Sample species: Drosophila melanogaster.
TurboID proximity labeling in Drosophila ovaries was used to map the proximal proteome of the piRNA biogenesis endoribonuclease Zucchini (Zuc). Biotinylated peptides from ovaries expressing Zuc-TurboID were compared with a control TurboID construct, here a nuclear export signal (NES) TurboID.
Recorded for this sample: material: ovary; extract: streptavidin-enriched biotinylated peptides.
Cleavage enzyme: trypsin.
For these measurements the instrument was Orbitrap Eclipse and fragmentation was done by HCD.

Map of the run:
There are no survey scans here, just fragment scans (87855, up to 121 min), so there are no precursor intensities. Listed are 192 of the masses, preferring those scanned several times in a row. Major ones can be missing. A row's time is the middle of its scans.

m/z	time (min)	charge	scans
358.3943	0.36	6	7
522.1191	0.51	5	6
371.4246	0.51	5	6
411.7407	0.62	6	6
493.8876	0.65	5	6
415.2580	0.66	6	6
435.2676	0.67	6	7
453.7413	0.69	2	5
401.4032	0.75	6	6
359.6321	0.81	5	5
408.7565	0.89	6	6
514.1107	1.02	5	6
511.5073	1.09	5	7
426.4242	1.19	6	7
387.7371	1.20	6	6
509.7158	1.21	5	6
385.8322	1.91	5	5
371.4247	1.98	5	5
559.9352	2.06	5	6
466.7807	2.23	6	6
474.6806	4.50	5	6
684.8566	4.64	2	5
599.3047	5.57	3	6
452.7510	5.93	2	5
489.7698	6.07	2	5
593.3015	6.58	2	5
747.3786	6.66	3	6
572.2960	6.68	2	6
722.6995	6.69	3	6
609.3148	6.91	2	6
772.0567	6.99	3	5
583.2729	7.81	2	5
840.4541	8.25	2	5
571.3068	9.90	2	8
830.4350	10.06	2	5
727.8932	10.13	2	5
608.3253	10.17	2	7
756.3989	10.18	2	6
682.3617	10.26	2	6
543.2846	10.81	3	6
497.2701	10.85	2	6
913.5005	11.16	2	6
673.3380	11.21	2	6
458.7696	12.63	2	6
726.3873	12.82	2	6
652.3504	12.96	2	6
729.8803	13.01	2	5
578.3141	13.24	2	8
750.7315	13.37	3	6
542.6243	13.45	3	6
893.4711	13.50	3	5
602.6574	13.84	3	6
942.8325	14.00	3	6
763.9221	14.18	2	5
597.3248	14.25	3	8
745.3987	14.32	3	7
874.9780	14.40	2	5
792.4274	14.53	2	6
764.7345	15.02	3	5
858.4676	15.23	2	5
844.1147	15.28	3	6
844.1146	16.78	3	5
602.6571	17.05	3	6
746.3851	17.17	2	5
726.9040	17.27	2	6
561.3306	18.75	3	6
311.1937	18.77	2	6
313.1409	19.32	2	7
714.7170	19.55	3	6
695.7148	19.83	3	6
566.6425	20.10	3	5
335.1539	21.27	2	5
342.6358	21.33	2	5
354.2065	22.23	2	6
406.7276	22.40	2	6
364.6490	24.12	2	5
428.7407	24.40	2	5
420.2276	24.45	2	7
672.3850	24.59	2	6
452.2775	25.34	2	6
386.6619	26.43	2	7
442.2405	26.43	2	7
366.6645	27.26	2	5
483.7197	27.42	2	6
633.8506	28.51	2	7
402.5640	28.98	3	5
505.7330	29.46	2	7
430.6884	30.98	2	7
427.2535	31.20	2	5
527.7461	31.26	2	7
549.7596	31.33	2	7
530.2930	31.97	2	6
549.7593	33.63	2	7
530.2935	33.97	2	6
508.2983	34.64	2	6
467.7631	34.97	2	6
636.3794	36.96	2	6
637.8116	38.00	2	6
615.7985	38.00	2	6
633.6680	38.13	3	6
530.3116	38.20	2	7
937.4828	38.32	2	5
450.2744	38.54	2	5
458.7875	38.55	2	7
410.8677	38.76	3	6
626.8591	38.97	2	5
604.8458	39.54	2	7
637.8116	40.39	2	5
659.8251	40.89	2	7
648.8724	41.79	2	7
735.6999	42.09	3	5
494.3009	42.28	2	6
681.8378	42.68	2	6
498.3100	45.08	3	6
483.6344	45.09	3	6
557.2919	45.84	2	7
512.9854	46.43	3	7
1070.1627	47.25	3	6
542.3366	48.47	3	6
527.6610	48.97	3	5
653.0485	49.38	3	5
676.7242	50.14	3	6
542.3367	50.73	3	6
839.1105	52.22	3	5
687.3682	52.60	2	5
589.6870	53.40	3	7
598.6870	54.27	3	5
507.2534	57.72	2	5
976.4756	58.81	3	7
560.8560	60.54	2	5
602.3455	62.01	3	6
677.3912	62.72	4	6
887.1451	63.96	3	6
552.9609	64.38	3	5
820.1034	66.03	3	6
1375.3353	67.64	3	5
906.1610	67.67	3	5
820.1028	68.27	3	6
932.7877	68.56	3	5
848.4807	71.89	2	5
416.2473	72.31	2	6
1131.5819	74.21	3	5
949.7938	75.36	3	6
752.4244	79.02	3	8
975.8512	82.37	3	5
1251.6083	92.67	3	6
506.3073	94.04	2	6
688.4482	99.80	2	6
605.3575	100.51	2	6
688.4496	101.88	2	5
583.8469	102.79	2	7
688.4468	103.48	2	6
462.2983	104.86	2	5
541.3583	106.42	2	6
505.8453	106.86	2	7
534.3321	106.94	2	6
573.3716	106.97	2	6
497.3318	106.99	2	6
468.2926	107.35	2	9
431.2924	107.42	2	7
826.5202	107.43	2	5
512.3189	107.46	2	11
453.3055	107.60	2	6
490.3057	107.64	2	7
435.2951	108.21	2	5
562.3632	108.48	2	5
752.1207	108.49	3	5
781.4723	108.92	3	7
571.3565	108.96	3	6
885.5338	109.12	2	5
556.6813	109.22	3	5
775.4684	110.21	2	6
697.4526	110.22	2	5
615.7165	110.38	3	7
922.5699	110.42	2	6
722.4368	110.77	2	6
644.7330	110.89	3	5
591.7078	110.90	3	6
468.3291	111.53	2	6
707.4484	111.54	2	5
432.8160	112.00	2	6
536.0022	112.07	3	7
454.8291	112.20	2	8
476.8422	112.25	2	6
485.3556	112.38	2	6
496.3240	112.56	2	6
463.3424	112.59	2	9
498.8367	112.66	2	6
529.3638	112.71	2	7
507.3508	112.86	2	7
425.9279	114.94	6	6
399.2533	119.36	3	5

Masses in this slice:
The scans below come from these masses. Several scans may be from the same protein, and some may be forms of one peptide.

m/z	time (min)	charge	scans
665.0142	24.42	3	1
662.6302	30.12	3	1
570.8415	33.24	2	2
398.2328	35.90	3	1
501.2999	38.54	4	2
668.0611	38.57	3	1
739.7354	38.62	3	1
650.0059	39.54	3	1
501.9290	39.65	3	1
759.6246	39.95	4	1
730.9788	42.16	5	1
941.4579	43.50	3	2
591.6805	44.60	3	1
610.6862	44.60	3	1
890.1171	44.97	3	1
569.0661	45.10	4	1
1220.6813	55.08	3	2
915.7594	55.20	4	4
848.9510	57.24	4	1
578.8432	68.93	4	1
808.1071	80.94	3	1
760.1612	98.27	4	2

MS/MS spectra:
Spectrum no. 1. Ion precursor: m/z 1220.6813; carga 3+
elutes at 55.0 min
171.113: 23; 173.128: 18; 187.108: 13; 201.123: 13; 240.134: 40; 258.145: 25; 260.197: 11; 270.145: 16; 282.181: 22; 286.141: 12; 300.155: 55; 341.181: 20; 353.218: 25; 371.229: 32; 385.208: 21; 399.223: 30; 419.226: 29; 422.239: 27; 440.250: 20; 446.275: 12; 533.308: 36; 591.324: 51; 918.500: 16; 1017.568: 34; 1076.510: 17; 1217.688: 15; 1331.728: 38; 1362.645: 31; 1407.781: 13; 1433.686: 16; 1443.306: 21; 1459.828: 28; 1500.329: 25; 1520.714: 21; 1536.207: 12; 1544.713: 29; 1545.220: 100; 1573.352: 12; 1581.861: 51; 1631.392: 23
Matched peaks: 591.324 (y5); 918.500 (y8); 1017.568 (y9); 1217.688 (y11); 1331.728 (y12); 1459.828 (y13); 1407.781 (y25^2+); 1443.306 (y26^2+); 1500.329 (y27^2+); 1581.861 (y28^2+); 1631.392 (y29^2+); 300.155 (b3); 399.223 (b4); 1573.352 (y28-17^2+); 371.229 (a4); 270.145 (internal ATP); 286.141 (internal ADV); 385.208 (internal ADVV)
Proposed peptides:
* IADVVYNASNNELVRTKTLVKNSIVVIDATPFR | highly likely, 90%

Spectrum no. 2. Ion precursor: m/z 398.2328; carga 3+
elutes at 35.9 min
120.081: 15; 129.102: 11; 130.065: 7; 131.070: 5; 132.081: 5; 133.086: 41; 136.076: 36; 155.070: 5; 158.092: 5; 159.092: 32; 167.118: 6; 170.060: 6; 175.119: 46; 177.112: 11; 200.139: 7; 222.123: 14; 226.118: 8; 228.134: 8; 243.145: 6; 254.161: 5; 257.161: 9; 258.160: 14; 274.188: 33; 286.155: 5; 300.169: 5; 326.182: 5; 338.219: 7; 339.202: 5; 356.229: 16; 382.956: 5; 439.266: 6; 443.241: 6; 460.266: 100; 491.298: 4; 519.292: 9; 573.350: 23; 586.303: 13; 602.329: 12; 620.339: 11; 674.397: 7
Matched peaks: 175.119 (y1); 274.188 (y2); 460.266 (y3); 573.350 (y4); 674.397 (y5); 243.145 (b2); 356.229 (b3); 519.292 (b4); 620.339 (b5); 158.092 (y1-17); 257.161 (y2-17); 443.241 (y3-17); 222.123 (y3-17^2+); 226.118 (b2-17); 338.219 (b3-18); 339.202 (b3-17); 602.329 (b5-18); 491.298 (a4); 200.139 (internal NI-28); 228.134 (internal NI); 258.160 (internal WV-28); 286.155 (internal WV); 300.169 (internal LW); 136.076 (Imm-Y); 159.092 (Imm-W)
Proposed peptides:
* KNIYTLWVR | almost certain, 99%

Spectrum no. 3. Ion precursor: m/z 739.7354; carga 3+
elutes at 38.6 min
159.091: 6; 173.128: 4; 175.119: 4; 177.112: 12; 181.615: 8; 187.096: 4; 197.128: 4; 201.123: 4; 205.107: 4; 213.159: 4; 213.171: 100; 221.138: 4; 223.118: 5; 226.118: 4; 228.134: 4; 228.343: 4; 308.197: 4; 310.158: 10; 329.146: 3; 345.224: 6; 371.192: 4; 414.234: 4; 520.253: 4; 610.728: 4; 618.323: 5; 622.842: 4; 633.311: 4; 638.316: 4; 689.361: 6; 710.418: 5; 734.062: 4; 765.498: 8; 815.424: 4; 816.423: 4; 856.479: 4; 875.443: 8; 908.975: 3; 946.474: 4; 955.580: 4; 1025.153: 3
Matched peaks: 175.119 (y1); 345.224 (y3); 618.323 (y6); 689.361 (y7); 875.443 (y8); 946.474 (y9); 734.062 (prec-17^3+); 159.091 (Imm-W)
Proposed peptides:
* LRALRLETGNFAWASEGVAR | highly likely, 90%

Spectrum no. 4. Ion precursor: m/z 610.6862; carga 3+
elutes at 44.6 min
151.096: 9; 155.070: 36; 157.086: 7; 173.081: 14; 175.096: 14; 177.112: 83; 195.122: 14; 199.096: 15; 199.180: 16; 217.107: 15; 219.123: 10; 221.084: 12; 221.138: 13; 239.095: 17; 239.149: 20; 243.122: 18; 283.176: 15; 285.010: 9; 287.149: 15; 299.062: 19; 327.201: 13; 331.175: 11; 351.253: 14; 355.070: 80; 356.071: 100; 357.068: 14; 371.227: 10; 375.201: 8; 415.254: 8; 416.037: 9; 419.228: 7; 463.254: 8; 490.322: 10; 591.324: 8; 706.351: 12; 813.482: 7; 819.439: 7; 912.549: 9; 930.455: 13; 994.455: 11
Matched peaks: 591.324 (y5); 706.351 (y6); 819.439 (y7); 371.227 (b3); 813.482 (b7); 912.549 (b8)
Proposed peptides:
* [Carbamidomethyl]-TLVKNSIVVIDATPFR | less likely, 35%
* something unlisted | more likely than not, 65%

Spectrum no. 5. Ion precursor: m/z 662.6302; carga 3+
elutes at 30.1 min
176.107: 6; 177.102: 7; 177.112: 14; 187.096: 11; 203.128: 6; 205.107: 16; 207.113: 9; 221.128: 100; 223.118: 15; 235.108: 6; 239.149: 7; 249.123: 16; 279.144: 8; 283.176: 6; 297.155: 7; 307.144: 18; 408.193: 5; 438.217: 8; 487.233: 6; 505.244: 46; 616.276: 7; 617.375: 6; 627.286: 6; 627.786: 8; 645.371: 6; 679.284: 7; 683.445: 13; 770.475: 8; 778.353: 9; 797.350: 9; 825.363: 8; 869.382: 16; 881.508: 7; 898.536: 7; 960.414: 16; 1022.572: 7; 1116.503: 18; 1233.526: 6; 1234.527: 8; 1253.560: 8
Matched peaks: 307.144 (y2); 408.193 (y3); 505.244 (y4); 797.350 (y6); 960.414 (y7); 1116.503 (y9); 1253.560 (y10); 627.286 (y10^2+); 869.382 (y14^2+); 249.123 (b2); 487.233 (y4-18); 616.276 (y5-18); 221.128 (a2); 207.113 (internal FS-28); 235.108 (internal FS); 627.786 (y10^2+ isotope)
Proposed peptides:
* TFSFYSHGVYYEPTC[Carbamidomethyl]K | almost certain, 99%

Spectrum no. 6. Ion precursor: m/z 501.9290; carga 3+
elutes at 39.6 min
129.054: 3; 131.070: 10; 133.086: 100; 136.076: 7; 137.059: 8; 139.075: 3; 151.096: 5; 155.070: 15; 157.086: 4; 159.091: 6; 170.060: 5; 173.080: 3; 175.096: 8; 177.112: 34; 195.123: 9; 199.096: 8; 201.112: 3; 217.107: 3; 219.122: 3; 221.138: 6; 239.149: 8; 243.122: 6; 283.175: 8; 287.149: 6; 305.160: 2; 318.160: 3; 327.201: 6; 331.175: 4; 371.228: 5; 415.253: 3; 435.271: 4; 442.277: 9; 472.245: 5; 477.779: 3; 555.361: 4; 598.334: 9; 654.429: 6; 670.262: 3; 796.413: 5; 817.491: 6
Matched peaks: 442.277 (y4); 555.361 (y5); 654.429 (y6); 817.491 (y7); 477.779 (y8^2+); 136.076 (Imm-Y); 159.091 (Imm-W)
Proposed peptides:
* WYEAHYVLPLGR | highly likely, 90%

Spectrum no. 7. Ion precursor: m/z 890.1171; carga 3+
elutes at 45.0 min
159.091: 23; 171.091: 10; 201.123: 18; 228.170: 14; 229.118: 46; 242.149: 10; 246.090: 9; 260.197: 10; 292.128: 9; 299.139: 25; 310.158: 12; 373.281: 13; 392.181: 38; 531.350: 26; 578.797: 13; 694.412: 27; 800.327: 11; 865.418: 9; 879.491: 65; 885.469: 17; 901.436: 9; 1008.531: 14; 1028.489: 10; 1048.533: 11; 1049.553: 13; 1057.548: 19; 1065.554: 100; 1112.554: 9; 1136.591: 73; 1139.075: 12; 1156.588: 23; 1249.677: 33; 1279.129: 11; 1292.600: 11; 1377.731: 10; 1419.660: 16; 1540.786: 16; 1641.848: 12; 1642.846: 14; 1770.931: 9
Matched peaks: 260.197 (y2); 373.281 (y3); 531.350 (y5); 694.412 (y6); 879.491 (y8); 1008.531 (y9); 1065.554 (y10); 1136.591 (y11); 1249.677 (y12); 1377.731 (y13); 1540.786 (y14); 1641.848 (y15); 885.469 (y16^2+); 1057.548 (y20^2+); 1139.075 (y21^2+); 229.118 (b2); 392.181 (b3); 800.327 (b7); 1419.660 (b12); 1048.533 (y10-17); 201.123 (a2); 228.170 (internal VK); 242.149 (internal QL); 246.090 (internal GGM); 292.128 (internal YQ); 1642.846 (y15 isotope)
Proposed peptides:
* IDYYGGMVKTYQLAGEGQYGTLLK | almost certain, 99%

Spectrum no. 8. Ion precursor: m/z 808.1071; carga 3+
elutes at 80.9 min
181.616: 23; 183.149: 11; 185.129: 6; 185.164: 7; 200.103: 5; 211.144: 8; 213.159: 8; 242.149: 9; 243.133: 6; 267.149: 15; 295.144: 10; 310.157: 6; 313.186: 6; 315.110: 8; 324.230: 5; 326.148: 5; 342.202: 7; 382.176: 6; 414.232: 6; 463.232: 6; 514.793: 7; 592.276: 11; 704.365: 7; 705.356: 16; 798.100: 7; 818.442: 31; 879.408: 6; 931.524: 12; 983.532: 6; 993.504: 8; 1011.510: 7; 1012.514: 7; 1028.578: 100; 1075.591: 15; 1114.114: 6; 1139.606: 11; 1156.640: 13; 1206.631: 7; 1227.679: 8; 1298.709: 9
Matched peaks: 463.232 (y4); 592.276 (y5); 705.356 (y6); 818.442 (y7); 931.524 (y8); 1028.578 (y9); 514.793 (y9^2+); 1156.640 (y10); 1227.679 (y11); 1298.709 (y12); 295.144 (b2); 382.176 (b3); 1011.510 (b10); 1139.606 (y10-17); 993.504 (b10-18); 267.149 (a2); 183.149 (internal PI-28); 185.129 (internal LA); 200.103 (internal AQ); 211.144 (internal PI); 242.149 (internal LAG); 243.133 (internal LE); 313.186 (internal AGLA); 324.230 (internal PIL); 1012.514 (b10 isotope)
Proposed peptides:
* FFSLSTSLAGLAAQPILLEQGMK | almost certain, 99%

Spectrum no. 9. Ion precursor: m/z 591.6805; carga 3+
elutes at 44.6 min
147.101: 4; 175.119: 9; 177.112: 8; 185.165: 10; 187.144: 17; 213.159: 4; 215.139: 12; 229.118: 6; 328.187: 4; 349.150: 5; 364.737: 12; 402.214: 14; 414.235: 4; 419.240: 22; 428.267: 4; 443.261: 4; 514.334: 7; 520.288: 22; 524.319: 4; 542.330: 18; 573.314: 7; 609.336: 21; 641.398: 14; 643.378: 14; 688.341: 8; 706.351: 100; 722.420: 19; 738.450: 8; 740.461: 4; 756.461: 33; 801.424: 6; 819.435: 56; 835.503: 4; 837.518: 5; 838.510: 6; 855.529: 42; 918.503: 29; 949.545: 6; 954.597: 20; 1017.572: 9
Matched peaks: 175.119 (y1); 419.240 (y3); 520.288 (y4); 706.351 (y6); 819.435 (y7); 918.503 (y8); 1017.572 (y9); 215.139 (b2); 643.378 (b6); 756.461 (b7); 855.529 (b8); 428.267 (b8^2+); 954.597 (b9); 402.214 (y3-17); 573.314 (y5-18); 688.341 (y6-18); 801.424 (y7-18); 738.450 (b7-18); 837.518 (b8-18); 838.510 (b8-17); 187.144 (a2); 185.165 (internal LV-28); 213.159 (internal LV); 229.118 (internal ID); 328.187 (internal VID); 414.235 (internal NSIV); 443.261 (internal KNSI)
Proposed peptides:
* TLVKNSIVVIDATPFR | almost certain, 99%
Apparently also in the isolation window: FSNLLGTIYR (2+), giving 349.150 (b3); 609.336 (y5); 722.420 (y6); 835.503 (y7); 949.545 (y8)

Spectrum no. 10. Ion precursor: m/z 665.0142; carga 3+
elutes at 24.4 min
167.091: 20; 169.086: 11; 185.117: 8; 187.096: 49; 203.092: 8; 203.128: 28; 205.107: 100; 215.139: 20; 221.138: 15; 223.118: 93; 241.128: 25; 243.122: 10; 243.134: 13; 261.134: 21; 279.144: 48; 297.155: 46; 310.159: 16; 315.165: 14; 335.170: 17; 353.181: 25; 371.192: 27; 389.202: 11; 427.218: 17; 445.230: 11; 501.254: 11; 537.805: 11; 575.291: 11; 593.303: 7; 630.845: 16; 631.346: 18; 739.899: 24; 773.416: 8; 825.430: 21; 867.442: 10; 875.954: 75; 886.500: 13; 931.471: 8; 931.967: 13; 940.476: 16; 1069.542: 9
Matched peaks: 537.805 (y10^2+); 630.845 (y11^2+); 739.899 (y13^2+); 825.430 (y15^2+); 875.954 (y16^2+); 940.476 (y17^2+); 243.134 (b2); 867.442 (y16-17^2+); 931.471 (y17-18^2+); 931.967 (y17-17^2+); 215.139 (a2); 631.346 (y11^2+ isotope)
Proposed peptides:
* LETGNFAWASEGVARKTR | highly likely, 90%

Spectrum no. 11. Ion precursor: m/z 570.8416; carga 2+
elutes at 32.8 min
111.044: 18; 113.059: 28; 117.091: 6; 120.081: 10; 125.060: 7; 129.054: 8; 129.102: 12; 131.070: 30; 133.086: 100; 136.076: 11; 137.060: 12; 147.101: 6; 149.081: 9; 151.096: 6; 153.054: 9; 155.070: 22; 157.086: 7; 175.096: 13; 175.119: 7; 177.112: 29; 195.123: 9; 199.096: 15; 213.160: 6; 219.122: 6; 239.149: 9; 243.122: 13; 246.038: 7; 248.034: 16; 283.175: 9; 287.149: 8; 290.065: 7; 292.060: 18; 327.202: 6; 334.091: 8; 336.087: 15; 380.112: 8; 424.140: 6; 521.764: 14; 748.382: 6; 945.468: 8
Matched peaks: nothing assigned
Proposed peptides: unknown

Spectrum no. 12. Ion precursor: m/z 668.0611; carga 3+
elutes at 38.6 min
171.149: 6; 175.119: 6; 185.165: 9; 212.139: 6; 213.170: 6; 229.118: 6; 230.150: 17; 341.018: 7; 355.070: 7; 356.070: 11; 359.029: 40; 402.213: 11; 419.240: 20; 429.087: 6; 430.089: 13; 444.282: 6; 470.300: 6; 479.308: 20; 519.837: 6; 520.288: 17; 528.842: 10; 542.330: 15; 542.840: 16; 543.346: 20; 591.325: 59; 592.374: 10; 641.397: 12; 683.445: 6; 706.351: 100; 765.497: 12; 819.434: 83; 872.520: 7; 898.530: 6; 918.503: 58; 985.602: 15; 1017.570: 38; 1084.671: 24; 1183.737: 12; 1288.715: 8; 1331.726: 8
Relative to scan 9, the neutral mass is about 229.14 Da heavier. Shared peaks include scan 9's y1, y3, y4, y6, y7, y8 and y9. Moved by the same mass, divided by the ion's charge: that scan's b2 to 444.282 (b4 here), b6 to 872.520 (b8 here), b7 to 985.602 (b9 here), b8 to 1084.671 (b10 here), b8^2+ to 542.840 (b10^2+ here).
Matched peaks: 175.119 (y1); 419.240 (y3); 520.288 (y4); 591.325 (y5); 706.351 (y6); 819.434 (y7); 918.503 (y8); 1017.570 (y9); 1331.726 (y12); 230.150 (b2); 444.282 (b4); 543.346 (b5); 872.520 (b8); 985.602 (b9); 1084.671 (b10); 542.840 (b10^2+); 1183.737 (b11); 592.374 (b11^2+); 402.213 (y3-17); 212.139 (b2-18); 229.118 (internal ID)
Proposed peptides:
* TKTLVKNSIVVIDATPFR | almost certain, 99%

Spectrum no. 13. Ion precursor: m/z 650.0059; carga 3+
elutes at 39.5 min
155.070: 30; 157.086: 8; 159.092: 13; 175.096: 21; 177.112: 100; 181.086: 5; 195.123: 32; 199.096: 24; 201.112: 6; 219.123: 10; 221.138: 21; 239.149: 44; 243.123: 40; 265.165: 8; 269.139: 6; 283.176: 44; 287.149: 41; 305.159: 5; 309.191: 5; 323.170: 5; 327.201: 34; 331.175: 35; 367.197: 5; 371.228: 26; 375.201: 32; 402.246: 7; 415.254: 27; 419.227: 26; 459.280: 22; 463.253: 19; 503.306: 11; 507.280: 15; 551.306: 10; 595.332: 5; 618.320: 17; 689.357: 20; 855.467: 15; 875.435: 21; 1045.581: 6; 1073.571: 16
Against scan 3, this peptide measures about 269.19 Da lighter. Shared peaks include scan 3's y6, y7 and y8.
Matched peaks: 402.246 (y4); 618.320 (y6); 689.357 (y7); 875.435 (y8); 855.467 (b8); 1073.571 (b10); 283.176 (b5-18^2+); 419.227 (b8-18^2+); 1045.581 (a10); 159.092 (Imm-W)
Proposed peptides:
* ALRLETGNFAWASEGVAR | highly likely, 90%

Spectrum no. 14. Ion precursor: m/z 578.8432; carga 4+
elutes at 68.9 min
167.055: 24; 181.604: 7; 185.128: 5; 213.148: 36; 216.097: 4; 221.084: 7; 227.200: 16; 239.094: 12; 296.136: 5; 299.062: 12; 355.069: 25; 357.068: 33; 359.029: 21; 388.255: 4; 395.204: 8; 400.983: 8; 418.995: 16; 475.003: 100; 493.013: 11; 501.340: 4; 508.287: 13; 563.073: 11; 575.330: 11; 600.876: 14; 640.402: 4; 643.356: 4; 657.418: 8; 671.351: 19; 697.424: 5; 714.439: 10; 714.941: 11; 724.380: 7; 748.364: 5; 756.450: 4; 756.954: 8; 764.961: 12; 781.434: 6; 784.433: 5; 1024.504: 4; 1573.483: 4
Matched peaks: 388.255 (y3); 501.340 (y4); 600.876 (y10^2+); 657.418 (y11^2+); 714.439 (y12^2+); 764.961 (y13^2+); 296.136 (b3); 395.204 (b4); 508.287 (b5); 671.351 (b6); 784.433 (b7); 756.450 (y13-17^2+); 643.356 (a6); 714.941 (y12^2+ isotope)
Proposed peptides:
* ASHVLYITNLVRPFTVLQLK | almost certain, 99%

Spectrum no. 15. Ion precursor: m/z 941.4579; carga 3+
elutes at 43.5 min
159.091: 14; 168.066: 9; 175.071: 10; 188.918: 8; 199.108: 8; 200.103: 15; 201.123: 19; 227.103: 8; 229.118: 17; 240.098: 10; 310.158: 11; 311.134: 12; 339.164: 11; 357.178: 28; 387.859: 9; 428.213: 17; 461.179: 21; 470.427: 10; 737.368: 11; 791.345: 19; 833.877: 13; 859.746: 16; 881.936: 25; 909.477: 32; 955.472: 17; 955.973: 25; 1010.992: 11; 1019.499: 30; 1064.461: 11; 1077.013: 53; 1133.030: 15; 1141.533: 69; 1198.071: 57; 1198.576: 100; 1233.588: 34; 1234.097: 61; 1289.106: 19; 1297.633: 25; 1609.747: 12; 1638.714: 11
Matched peaks: 461.179 (y4); 791.345 (y7); 1064.461 (y9); 881.936 (y16^2+); 955.472 (y17^2+); 1019.499 (y18^2+); 1077.013 (y19^2+); 1141.533 (y20^2+); 1198.071 (y21^2+); 1233.588 (y22^2+); 1297.633 (y23^2+); 229.118 (b2); 357.178 (b3); 428.213 (b4); 1010.992 (y18-17^2+); 1133.030 (y20-17^2+); 1289.106 (y23-17^2+); 339.164 (b3-18); 201.123 (a2); 175.071 (internal SS); 200.103 (internal QA); 955.973 (y17^2+ isotope); 1198.576 (y21^2+ isotope); 1234.097 (y22^2+ isotope)
Proposed peptides:
* VEQALEDQFTSGRILAC[Carbamidomethyl]ISSRPGQC[Carbamidomethyl] | highly likely, 90%

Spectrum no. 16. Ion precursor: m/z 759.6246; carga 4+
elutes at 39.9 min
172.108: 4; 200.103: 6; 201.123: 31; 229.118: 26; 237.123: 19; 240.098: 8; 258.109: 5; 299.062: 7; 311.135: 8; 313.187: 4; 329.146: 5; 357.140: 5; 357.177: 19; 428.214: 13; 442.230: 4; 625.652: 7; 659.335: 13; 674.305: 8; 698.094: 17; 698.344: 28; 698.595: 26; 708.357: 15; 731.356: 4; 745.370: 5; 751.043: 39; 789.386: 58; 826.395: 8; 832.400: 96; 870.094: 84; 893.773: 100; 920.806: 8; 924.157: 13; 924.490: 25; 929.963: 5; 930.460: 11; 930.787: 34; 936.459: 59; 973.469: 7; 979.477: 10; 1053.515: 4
Against scan 15, this peptide measures about 213.12 Da heavier. Recurring here: scan 15's b2, b3 and b4. Shifted by that mass: that scan's y4 to 674.305 (y6 here).
Matched peaks: 674.305 (y6); 625.652 (y17^3+); 659.335 (y18^3+); 708.357 (y19^3+); 751.043 (y20^3+); 789.386 (y21^3+); 832.400 (y22^3+); 870.094 (y23^3+); 893.773 (y24^3+); 936.459 (y25^3+); 979.477 (y26^3+); 229.118 (b2); 357.177 (b3); 428.214 (b4); 731.356 (b13^2+); 329.146 (y6-17^2+); 1053.515 (y19-17^2+); 201.123 (a2); 172.108 (internal QA-28); 200.103 (internal QA); 240.098 (internal EQ-18); 258.109 (internal EQ); 313.187 (internal QAL); 442.230 (internal EQAL)
Proposed peptides:
* VEQALEDQFTSGRILAC[Carbamidomethyl]ISSRPGQC[Carbamidomethyl]GR | highly likely, 90%

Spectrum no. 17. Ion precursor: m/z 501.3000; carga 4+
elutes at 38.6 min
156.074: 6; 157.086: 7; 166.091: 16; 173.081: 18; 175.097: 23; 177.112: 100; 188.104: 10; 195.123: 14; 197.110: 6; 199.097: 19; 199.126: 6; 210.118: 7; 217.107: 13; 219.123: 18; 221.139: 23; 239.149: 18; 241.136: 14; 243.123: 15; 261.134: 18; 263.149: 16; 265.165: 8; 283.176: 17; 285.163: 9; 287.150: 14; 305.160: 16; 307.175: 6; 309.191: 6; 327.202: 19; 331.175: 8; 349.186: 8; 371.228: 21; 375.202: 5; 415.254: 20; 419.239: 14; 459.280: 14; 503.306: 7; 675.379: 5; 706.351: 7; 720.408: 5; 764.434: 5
Matched peaks: 419.239 (y3); 706.351 (y6); 305.160 (y2-17)
Proposed peptides:
* TKTLVKNSIVVIDATPFR | about even, 60%
* something unlisted | about even, 40%

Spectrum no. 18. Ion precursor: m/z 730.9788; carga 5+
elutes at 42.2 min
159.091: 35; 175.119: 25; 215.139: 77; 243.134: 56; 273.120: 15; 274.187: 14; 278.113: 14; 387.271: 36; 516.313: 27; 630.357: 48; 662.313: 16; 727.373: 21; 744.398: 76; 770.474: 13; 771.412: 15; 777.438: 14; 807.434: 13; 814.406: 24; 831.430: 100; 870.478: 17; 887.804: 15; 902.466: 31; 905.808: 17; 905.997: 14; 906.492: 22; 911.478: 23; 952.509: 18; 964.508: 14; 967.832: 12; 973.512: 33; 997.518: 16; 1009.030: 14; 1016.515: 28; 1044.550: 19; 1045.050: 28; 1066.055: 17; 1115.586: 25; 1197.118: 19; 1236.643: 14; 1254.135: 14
Matched peaks: 175.119 (y1); 274.187 (y2); 387.271 (y3); 516.313 (y4); 630.357 (y5); 744.398 (y6); 831.430 (y7); 902.466 (y8); 1016.515 (y9); 887.804 (y24^3+); 911.478 (y25^3+); 973.512 (y26^3+); 243.134 (b2); 662.313 (b6); 1044.550 (b19^2+); 1236.643 (b23^2+); 814.406 (y7-17); 215.139 (a2); 727.373 (prec-18^5+); 273.120 (internal TGN); 278.113 (internal YN); 159.091 (Imm-W); 1045.050 (b19^2+ isotope)
Proposed peptides:
* LETGNFAWASEGVARKTRIADVVYNASNNELVR | almost certain, 99%

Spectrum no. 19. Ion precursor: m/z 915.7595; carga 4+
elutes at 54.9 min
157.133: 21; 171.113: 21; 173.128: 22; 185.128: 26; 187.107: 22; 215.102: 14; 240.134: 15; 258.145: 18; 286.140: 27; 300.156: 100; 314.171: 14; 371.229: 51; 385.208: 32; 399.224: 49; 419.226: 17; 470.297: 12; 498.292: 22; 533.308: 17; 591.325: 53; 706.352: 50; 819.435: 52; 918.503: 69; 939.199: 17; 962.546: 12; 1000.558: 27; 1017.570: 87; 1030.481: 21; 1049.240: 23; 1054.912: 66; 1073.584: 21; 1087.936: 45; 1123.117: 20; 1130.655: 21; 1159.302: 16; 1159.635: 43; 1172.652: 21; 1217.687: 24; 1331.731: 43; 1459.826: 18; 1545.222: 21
The same neutral mass as scan 1, at another charge and at about the same time. The peaks in common include scan 1's b3, b4, y5, y8, y9, y11, y12 and y13.
Matched peaks: 591.325 (y5); 706.352 (y6); 819.435 (y7); 918.503 (y8); 1017.570 (y9); 1130.655 (y10); 1217.687 (y11); 1331.731 (y12); 1459.826 (y13); 962.546 (y26^3+); 1000.558 (y27^3+); 1054.912 (y28^3+); 1087.936 (y29^3+); 1159.302 (y31^3+); 185.128 (b2); 300.156 (b3); 399.224 (b4); 498.292 (b5); 1030.481 (b10-17); 157.133 (a2); 371.229 (a4); 470.297 (a5); 187.107 (internal DV-28); 215.102 (internal DV); 286.140 (internal ADV); 314.171 (internal DVV); 385.208 (internal ADVV); 1159.635 (y31^3+ isotope)
Proposed peptides:
* IADVVYNASNNELVRTKTLVKNSIVVIDATPFR | highly likely, 90%

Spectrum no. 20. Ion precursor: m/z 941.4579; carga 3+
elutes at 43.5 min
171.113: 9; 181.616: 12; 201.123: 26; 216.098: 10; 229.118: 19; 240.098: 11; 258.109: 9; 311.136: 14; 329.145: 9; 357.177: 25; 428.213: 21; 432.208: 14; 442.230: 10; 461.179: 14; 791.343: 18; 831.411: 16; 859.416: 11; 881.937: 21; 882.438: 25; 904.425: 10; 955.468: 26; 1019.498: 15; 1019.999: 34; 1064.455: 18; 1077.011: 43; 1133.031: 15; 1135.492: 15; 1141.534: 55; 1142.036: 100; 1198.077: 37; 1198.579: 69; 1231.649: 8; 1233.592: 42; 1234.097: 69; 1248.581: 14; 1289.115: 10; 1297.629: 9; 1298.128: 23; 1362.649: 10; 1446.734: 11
The same precursor as scan 15 and at about the same time. Shared peaks include scan 15's y16^2+, y17^2+, y18^2+, y19^2+, y20^2+, y21^2+, y22^2+ and y23^2+.
Matched peaks: 461.179 (y4); 791.343 (y7); 904.425 (y8); 1064.455 (y9); 1135.492 (y10); 831.411 (y15^2+); 881.937 (y16^2+); 955.468 (y17^2+); 1019.498 (y18^2+); 1077.011 (y19^2+); 1141.534 (y20^2+); 1198.077 (y21^2+); 1233.592 (y22^2+); 1297.629 (y23^2+); 229.118 (b2); 357.177 (b3); 428.213 (b4); 1248.581 (b11); 1133.031 (y20-17^2+); 1289.115 (y23-17^2+); 201.123 (a2); 240.098 (internal EQ-18); 258.109 (internal EQ); 311.136 (internal EQA-18); 329.145 (internal EQA); 442.230 (internal EQAL); 882.438 (y16^2+ isotope); 1019.999 (y18^2+ isotope); 1142.036 (y20^2+ isotope); 1198.579 (y21^2+ isotope); 1234.097 (y22^2+ isotope); 1298.128 (y23^2+ isotope)
Proposed peptides:
* VEQALEDQFTSGRILAC[Carbamidomethyl]ISSRPGQC[Carbamidomethyl] | almost certain, 99%

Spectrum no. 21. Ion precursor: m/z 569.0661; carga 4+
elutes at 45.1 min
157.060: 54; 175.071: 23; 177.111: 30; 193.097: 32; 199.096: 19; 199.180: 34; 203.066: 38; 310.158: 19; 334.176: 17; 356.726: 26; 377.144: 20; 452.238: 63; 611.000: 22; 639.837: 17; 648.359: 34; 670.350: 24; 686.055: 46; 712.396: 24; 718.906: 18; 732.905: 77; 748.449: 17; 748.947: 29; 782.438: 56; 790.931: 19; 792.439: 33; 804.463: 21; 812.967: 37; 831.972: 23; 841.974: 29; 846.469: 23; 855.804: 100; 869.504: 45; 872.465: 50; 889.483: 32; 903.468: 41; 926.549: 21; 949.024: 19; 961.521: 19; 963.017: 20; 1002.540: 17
Matched peaks: 748.449 (y12^2+); 812.967 (y13^2+); 869.504 (y14^2+); 203.066 (b2); 804.463 (y13-17^2+); 175.071 (a2); 748.947 (y12^2+ isotope)
Proposed peptides:
* SDGYILEGKELEFYLKKIK | about even, 60%
* something unlisted | about even, 40%

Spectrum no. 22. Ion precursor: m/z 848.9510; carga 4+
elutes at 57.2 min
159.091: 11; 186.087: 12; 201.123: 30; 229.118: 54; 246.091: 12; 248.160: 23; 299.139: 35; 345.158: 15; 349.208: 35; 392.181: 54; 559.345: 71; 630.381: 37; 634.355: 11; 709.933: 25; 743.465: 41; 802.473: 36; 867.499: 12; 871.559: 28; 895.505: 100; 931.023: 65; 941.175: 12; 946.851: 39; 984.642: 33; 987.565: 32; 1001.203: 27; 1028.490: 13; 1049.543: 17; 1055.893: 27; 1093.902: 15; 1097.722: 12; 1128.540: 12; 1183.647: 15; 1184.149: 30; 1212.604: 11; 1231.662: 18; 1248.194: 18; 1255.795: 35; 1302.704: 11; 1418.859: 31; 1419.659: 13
Against scan 7, the neutral mass is about 724.45 Da heavier. Shared peaks include scan 7's b2, b3 and b12. Moved by the same mass: that scan's y2 to 984.642 (y9 here), y3 to 1097.722 (y10 here), y5 to 1255.795 (y12 here), y6 to 1418.859 (y13 here).
Matched peaks: 248.160 (y2); 349.208 (y3); 559.345 (y5); 630.381 (y6); 743.465 (y7); 871.559 (y8); 984.642 (y9); 1097.722 (y10); 1255.795 (y12); 1418.859 (y13); 709.933 (y13^2+); 802.473 (y15^2+); 895.505 (y17^2+); 931.023 (y18^2+); 987.565 (y19^2+); 1183.647 (y22^2+); 946.851 (y27^3+); 1001.203 (y28^3+); 1093.902 (y30^3+); 229.118 (b2); 392.181 (b3); 1128.540 (b10); 1419.659 (b12); 201.123 (a2); 186.087 (internal GQ); 246.091 (internal GGM); 345.158 (internal GGMV); 1184.149 (y22^2+ isotope)
Proposed peptides:
* IDYYGGMVKTYQLAGEGQYGTLLKLAPITTK | almost certain, 99%

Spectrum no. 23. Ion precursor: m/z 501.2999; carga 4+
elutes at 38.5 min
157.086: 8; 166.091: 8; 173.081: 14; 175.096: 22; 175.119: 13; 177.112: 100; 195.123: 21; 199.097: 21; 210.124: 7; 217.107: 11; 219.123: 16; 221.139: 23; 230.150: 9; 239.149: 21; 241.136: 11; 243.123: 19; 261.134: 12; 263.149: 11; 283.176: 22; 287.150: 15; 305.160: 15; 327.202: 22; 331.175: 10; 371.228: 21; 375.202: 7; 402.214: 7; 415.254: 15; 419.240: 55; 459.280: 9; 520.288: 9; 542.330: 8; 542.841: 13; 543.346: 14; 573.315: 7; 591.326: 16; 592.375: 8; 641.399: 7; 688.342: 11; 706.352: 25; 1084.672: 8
Same neutral mass as scan 12, at another charge and at about the same time. The peaks in common include that scan's b10, b10^2+, b11^2+, y1, y3, y4, y5 and y6.
Matched peaks: 175.119 (y1); 419.240 (y3); 210.124 (y3^2+); 520.288 (y4); 591.326 (y5); 706.352 (y6); 230.150 (b2); 543.346 (b5); 1084.672 (b10); 542.841 (b10^2+); 592.375 (b11^2+); 305.160 (y2-17); 402.214 (y3-17); 573.315 (y5-18); 688.342 (y6-18)
Proposed peptides:
* TKTLVKNSIVVIDATPFR | almost certain, 99%

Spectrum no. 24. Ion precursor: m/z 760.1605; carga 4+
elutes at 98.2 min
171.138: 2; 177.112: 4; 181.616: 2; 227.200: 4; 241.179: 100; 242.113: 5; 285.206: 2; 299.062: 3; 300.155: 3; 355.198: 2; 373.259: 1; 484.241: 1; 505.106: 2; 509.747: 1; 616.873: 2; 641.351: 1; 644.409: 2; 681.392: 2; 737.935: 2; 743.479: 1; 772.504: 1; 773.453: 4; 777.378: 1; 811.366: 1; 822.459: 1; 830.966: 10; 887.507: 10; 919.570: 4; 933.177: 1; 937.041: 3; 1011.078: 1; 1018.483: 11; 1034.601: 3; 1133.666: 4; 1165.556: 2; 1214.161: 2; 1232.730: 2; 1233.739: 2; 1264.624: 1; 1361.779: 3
Matched peaks: 644.409 (y5); 772.504 (y6); 919.570 (y7); 1034.601 (y8); 1133.666 (y9); 1232.730 (y10); 616.873 (y10^2+); 1361.779 (y11); 681.392 (y11^2+); 737.935 (y12^2+); 773.453 (y13^2+); 830.966 (y14^2+); 887.507 (y15^2+); 937.041 (y16^2+); 242.113 (b2); 355.198 (b3); 484.241 (b4); 1018.483 (b8); 509.747 (b8^2+); 1165.556 (b9); 1264.624 (b10); 822.459 (y14-17^2+); 300.155 (internal IDA); 1233.739 (y10 isotope)
Proposed peptides:
* [Acetyl]-AQIEKYQDFVIDALEVVDFKLIRDK | almost certain, 99%

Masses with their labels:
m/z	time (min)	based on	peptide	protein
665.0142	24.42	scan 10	LETGNFAWASEGVARKTR	RpS8
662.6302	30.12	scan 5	TFSFYSHGVYYEPTC[Carbamidomethyl]K	CtsK1
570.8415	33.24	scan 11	no label	-
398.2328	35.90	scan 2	KNIYTLWVR	CtsK1
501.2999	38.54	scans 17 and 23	TKTLVKNSIVVIDATPFR	RpS8
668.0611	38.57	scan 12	TKTLVKNSIVVIDATPFR	RpS8
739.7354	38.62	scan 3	LRALRLETGNFAWASEGVAR	RpS8
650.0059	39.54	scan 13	ALRLETGNFAWASEGVAR	RpS8
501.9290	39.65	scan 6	WYEAHYVLPLGR	RpS8
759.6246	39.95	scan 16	VEQALEDQFTSGRILAC[Carbamidomethyl]ISSRPGQC[Carbamidomethyl]GR	RpS8
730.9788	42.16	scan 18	LETGNFAWASEGVARKTRIADVVYNASNNELVR	RpS8
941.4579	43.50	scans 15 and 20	VEQALEDQFTSGRILAC[Carbamidomethyl]ISSRPGQC[Carbamidomethyl]	RpS8
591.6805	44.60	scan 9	TLVKNSIVVIDATPFR	RpS8
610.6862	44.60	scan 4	[Carbamidomethyl]-TLVKNSIVVIDATPFR (only a guess)	RpS8, if the peptide is right
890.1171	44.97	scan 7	IDYYGGMVKTYQLAGEGQYGTLLK	CtsK1
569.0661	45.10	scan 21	SDGYILEGKELEFYLKKIK (uncertain)	RpS8, if the peptide is right
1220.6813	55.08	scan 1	IADVVYNASNNELVRTKTLVKNSIVVIDATPFR	RpS8
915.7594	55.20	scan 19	IADVVYNASNNELVRTKTLVKNSIVVIDATPFR	RpS8
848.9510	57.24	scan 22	IDYYGGMVKTYQLAGEGQYGTLLKLAPITTK	CtsK1
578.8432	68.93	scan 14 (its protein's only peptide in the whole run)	ASHVLYITNLVRPFTVLQLK	Acn (rests on one peptide)
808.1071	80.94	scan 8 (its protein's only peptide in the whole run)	FFSLSTSLAGLAAQPILLEQGMK	Tmem70 (rests on one peptide)
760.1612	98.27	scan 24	[Acetyl]-AQIEKYQDFVIDALEVVDFKLIRDK	Histone acetyltransferase type B catalytic subunit (Q4QQC4)

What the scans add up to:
- Scans 1, 3, 6, 9, 10, 12, 13, 15, 16, 18, 19, 20 and 23: 10 peptides of Small ribosomal subunit protein eS8 (RpS8, Q8MLY8). These scans cover residues 55-110, 112-123 and 160-186 of its 208 residues. Scans 4, 17 and 21 may belong here too.
- Scans 2, 5, 7 and 22: 4 peptides of 26-29kD-proteinase (CtsK1, Q9V3U6). These scans cover residues 59-89, 146-154 and 474-489 of its 549 residues.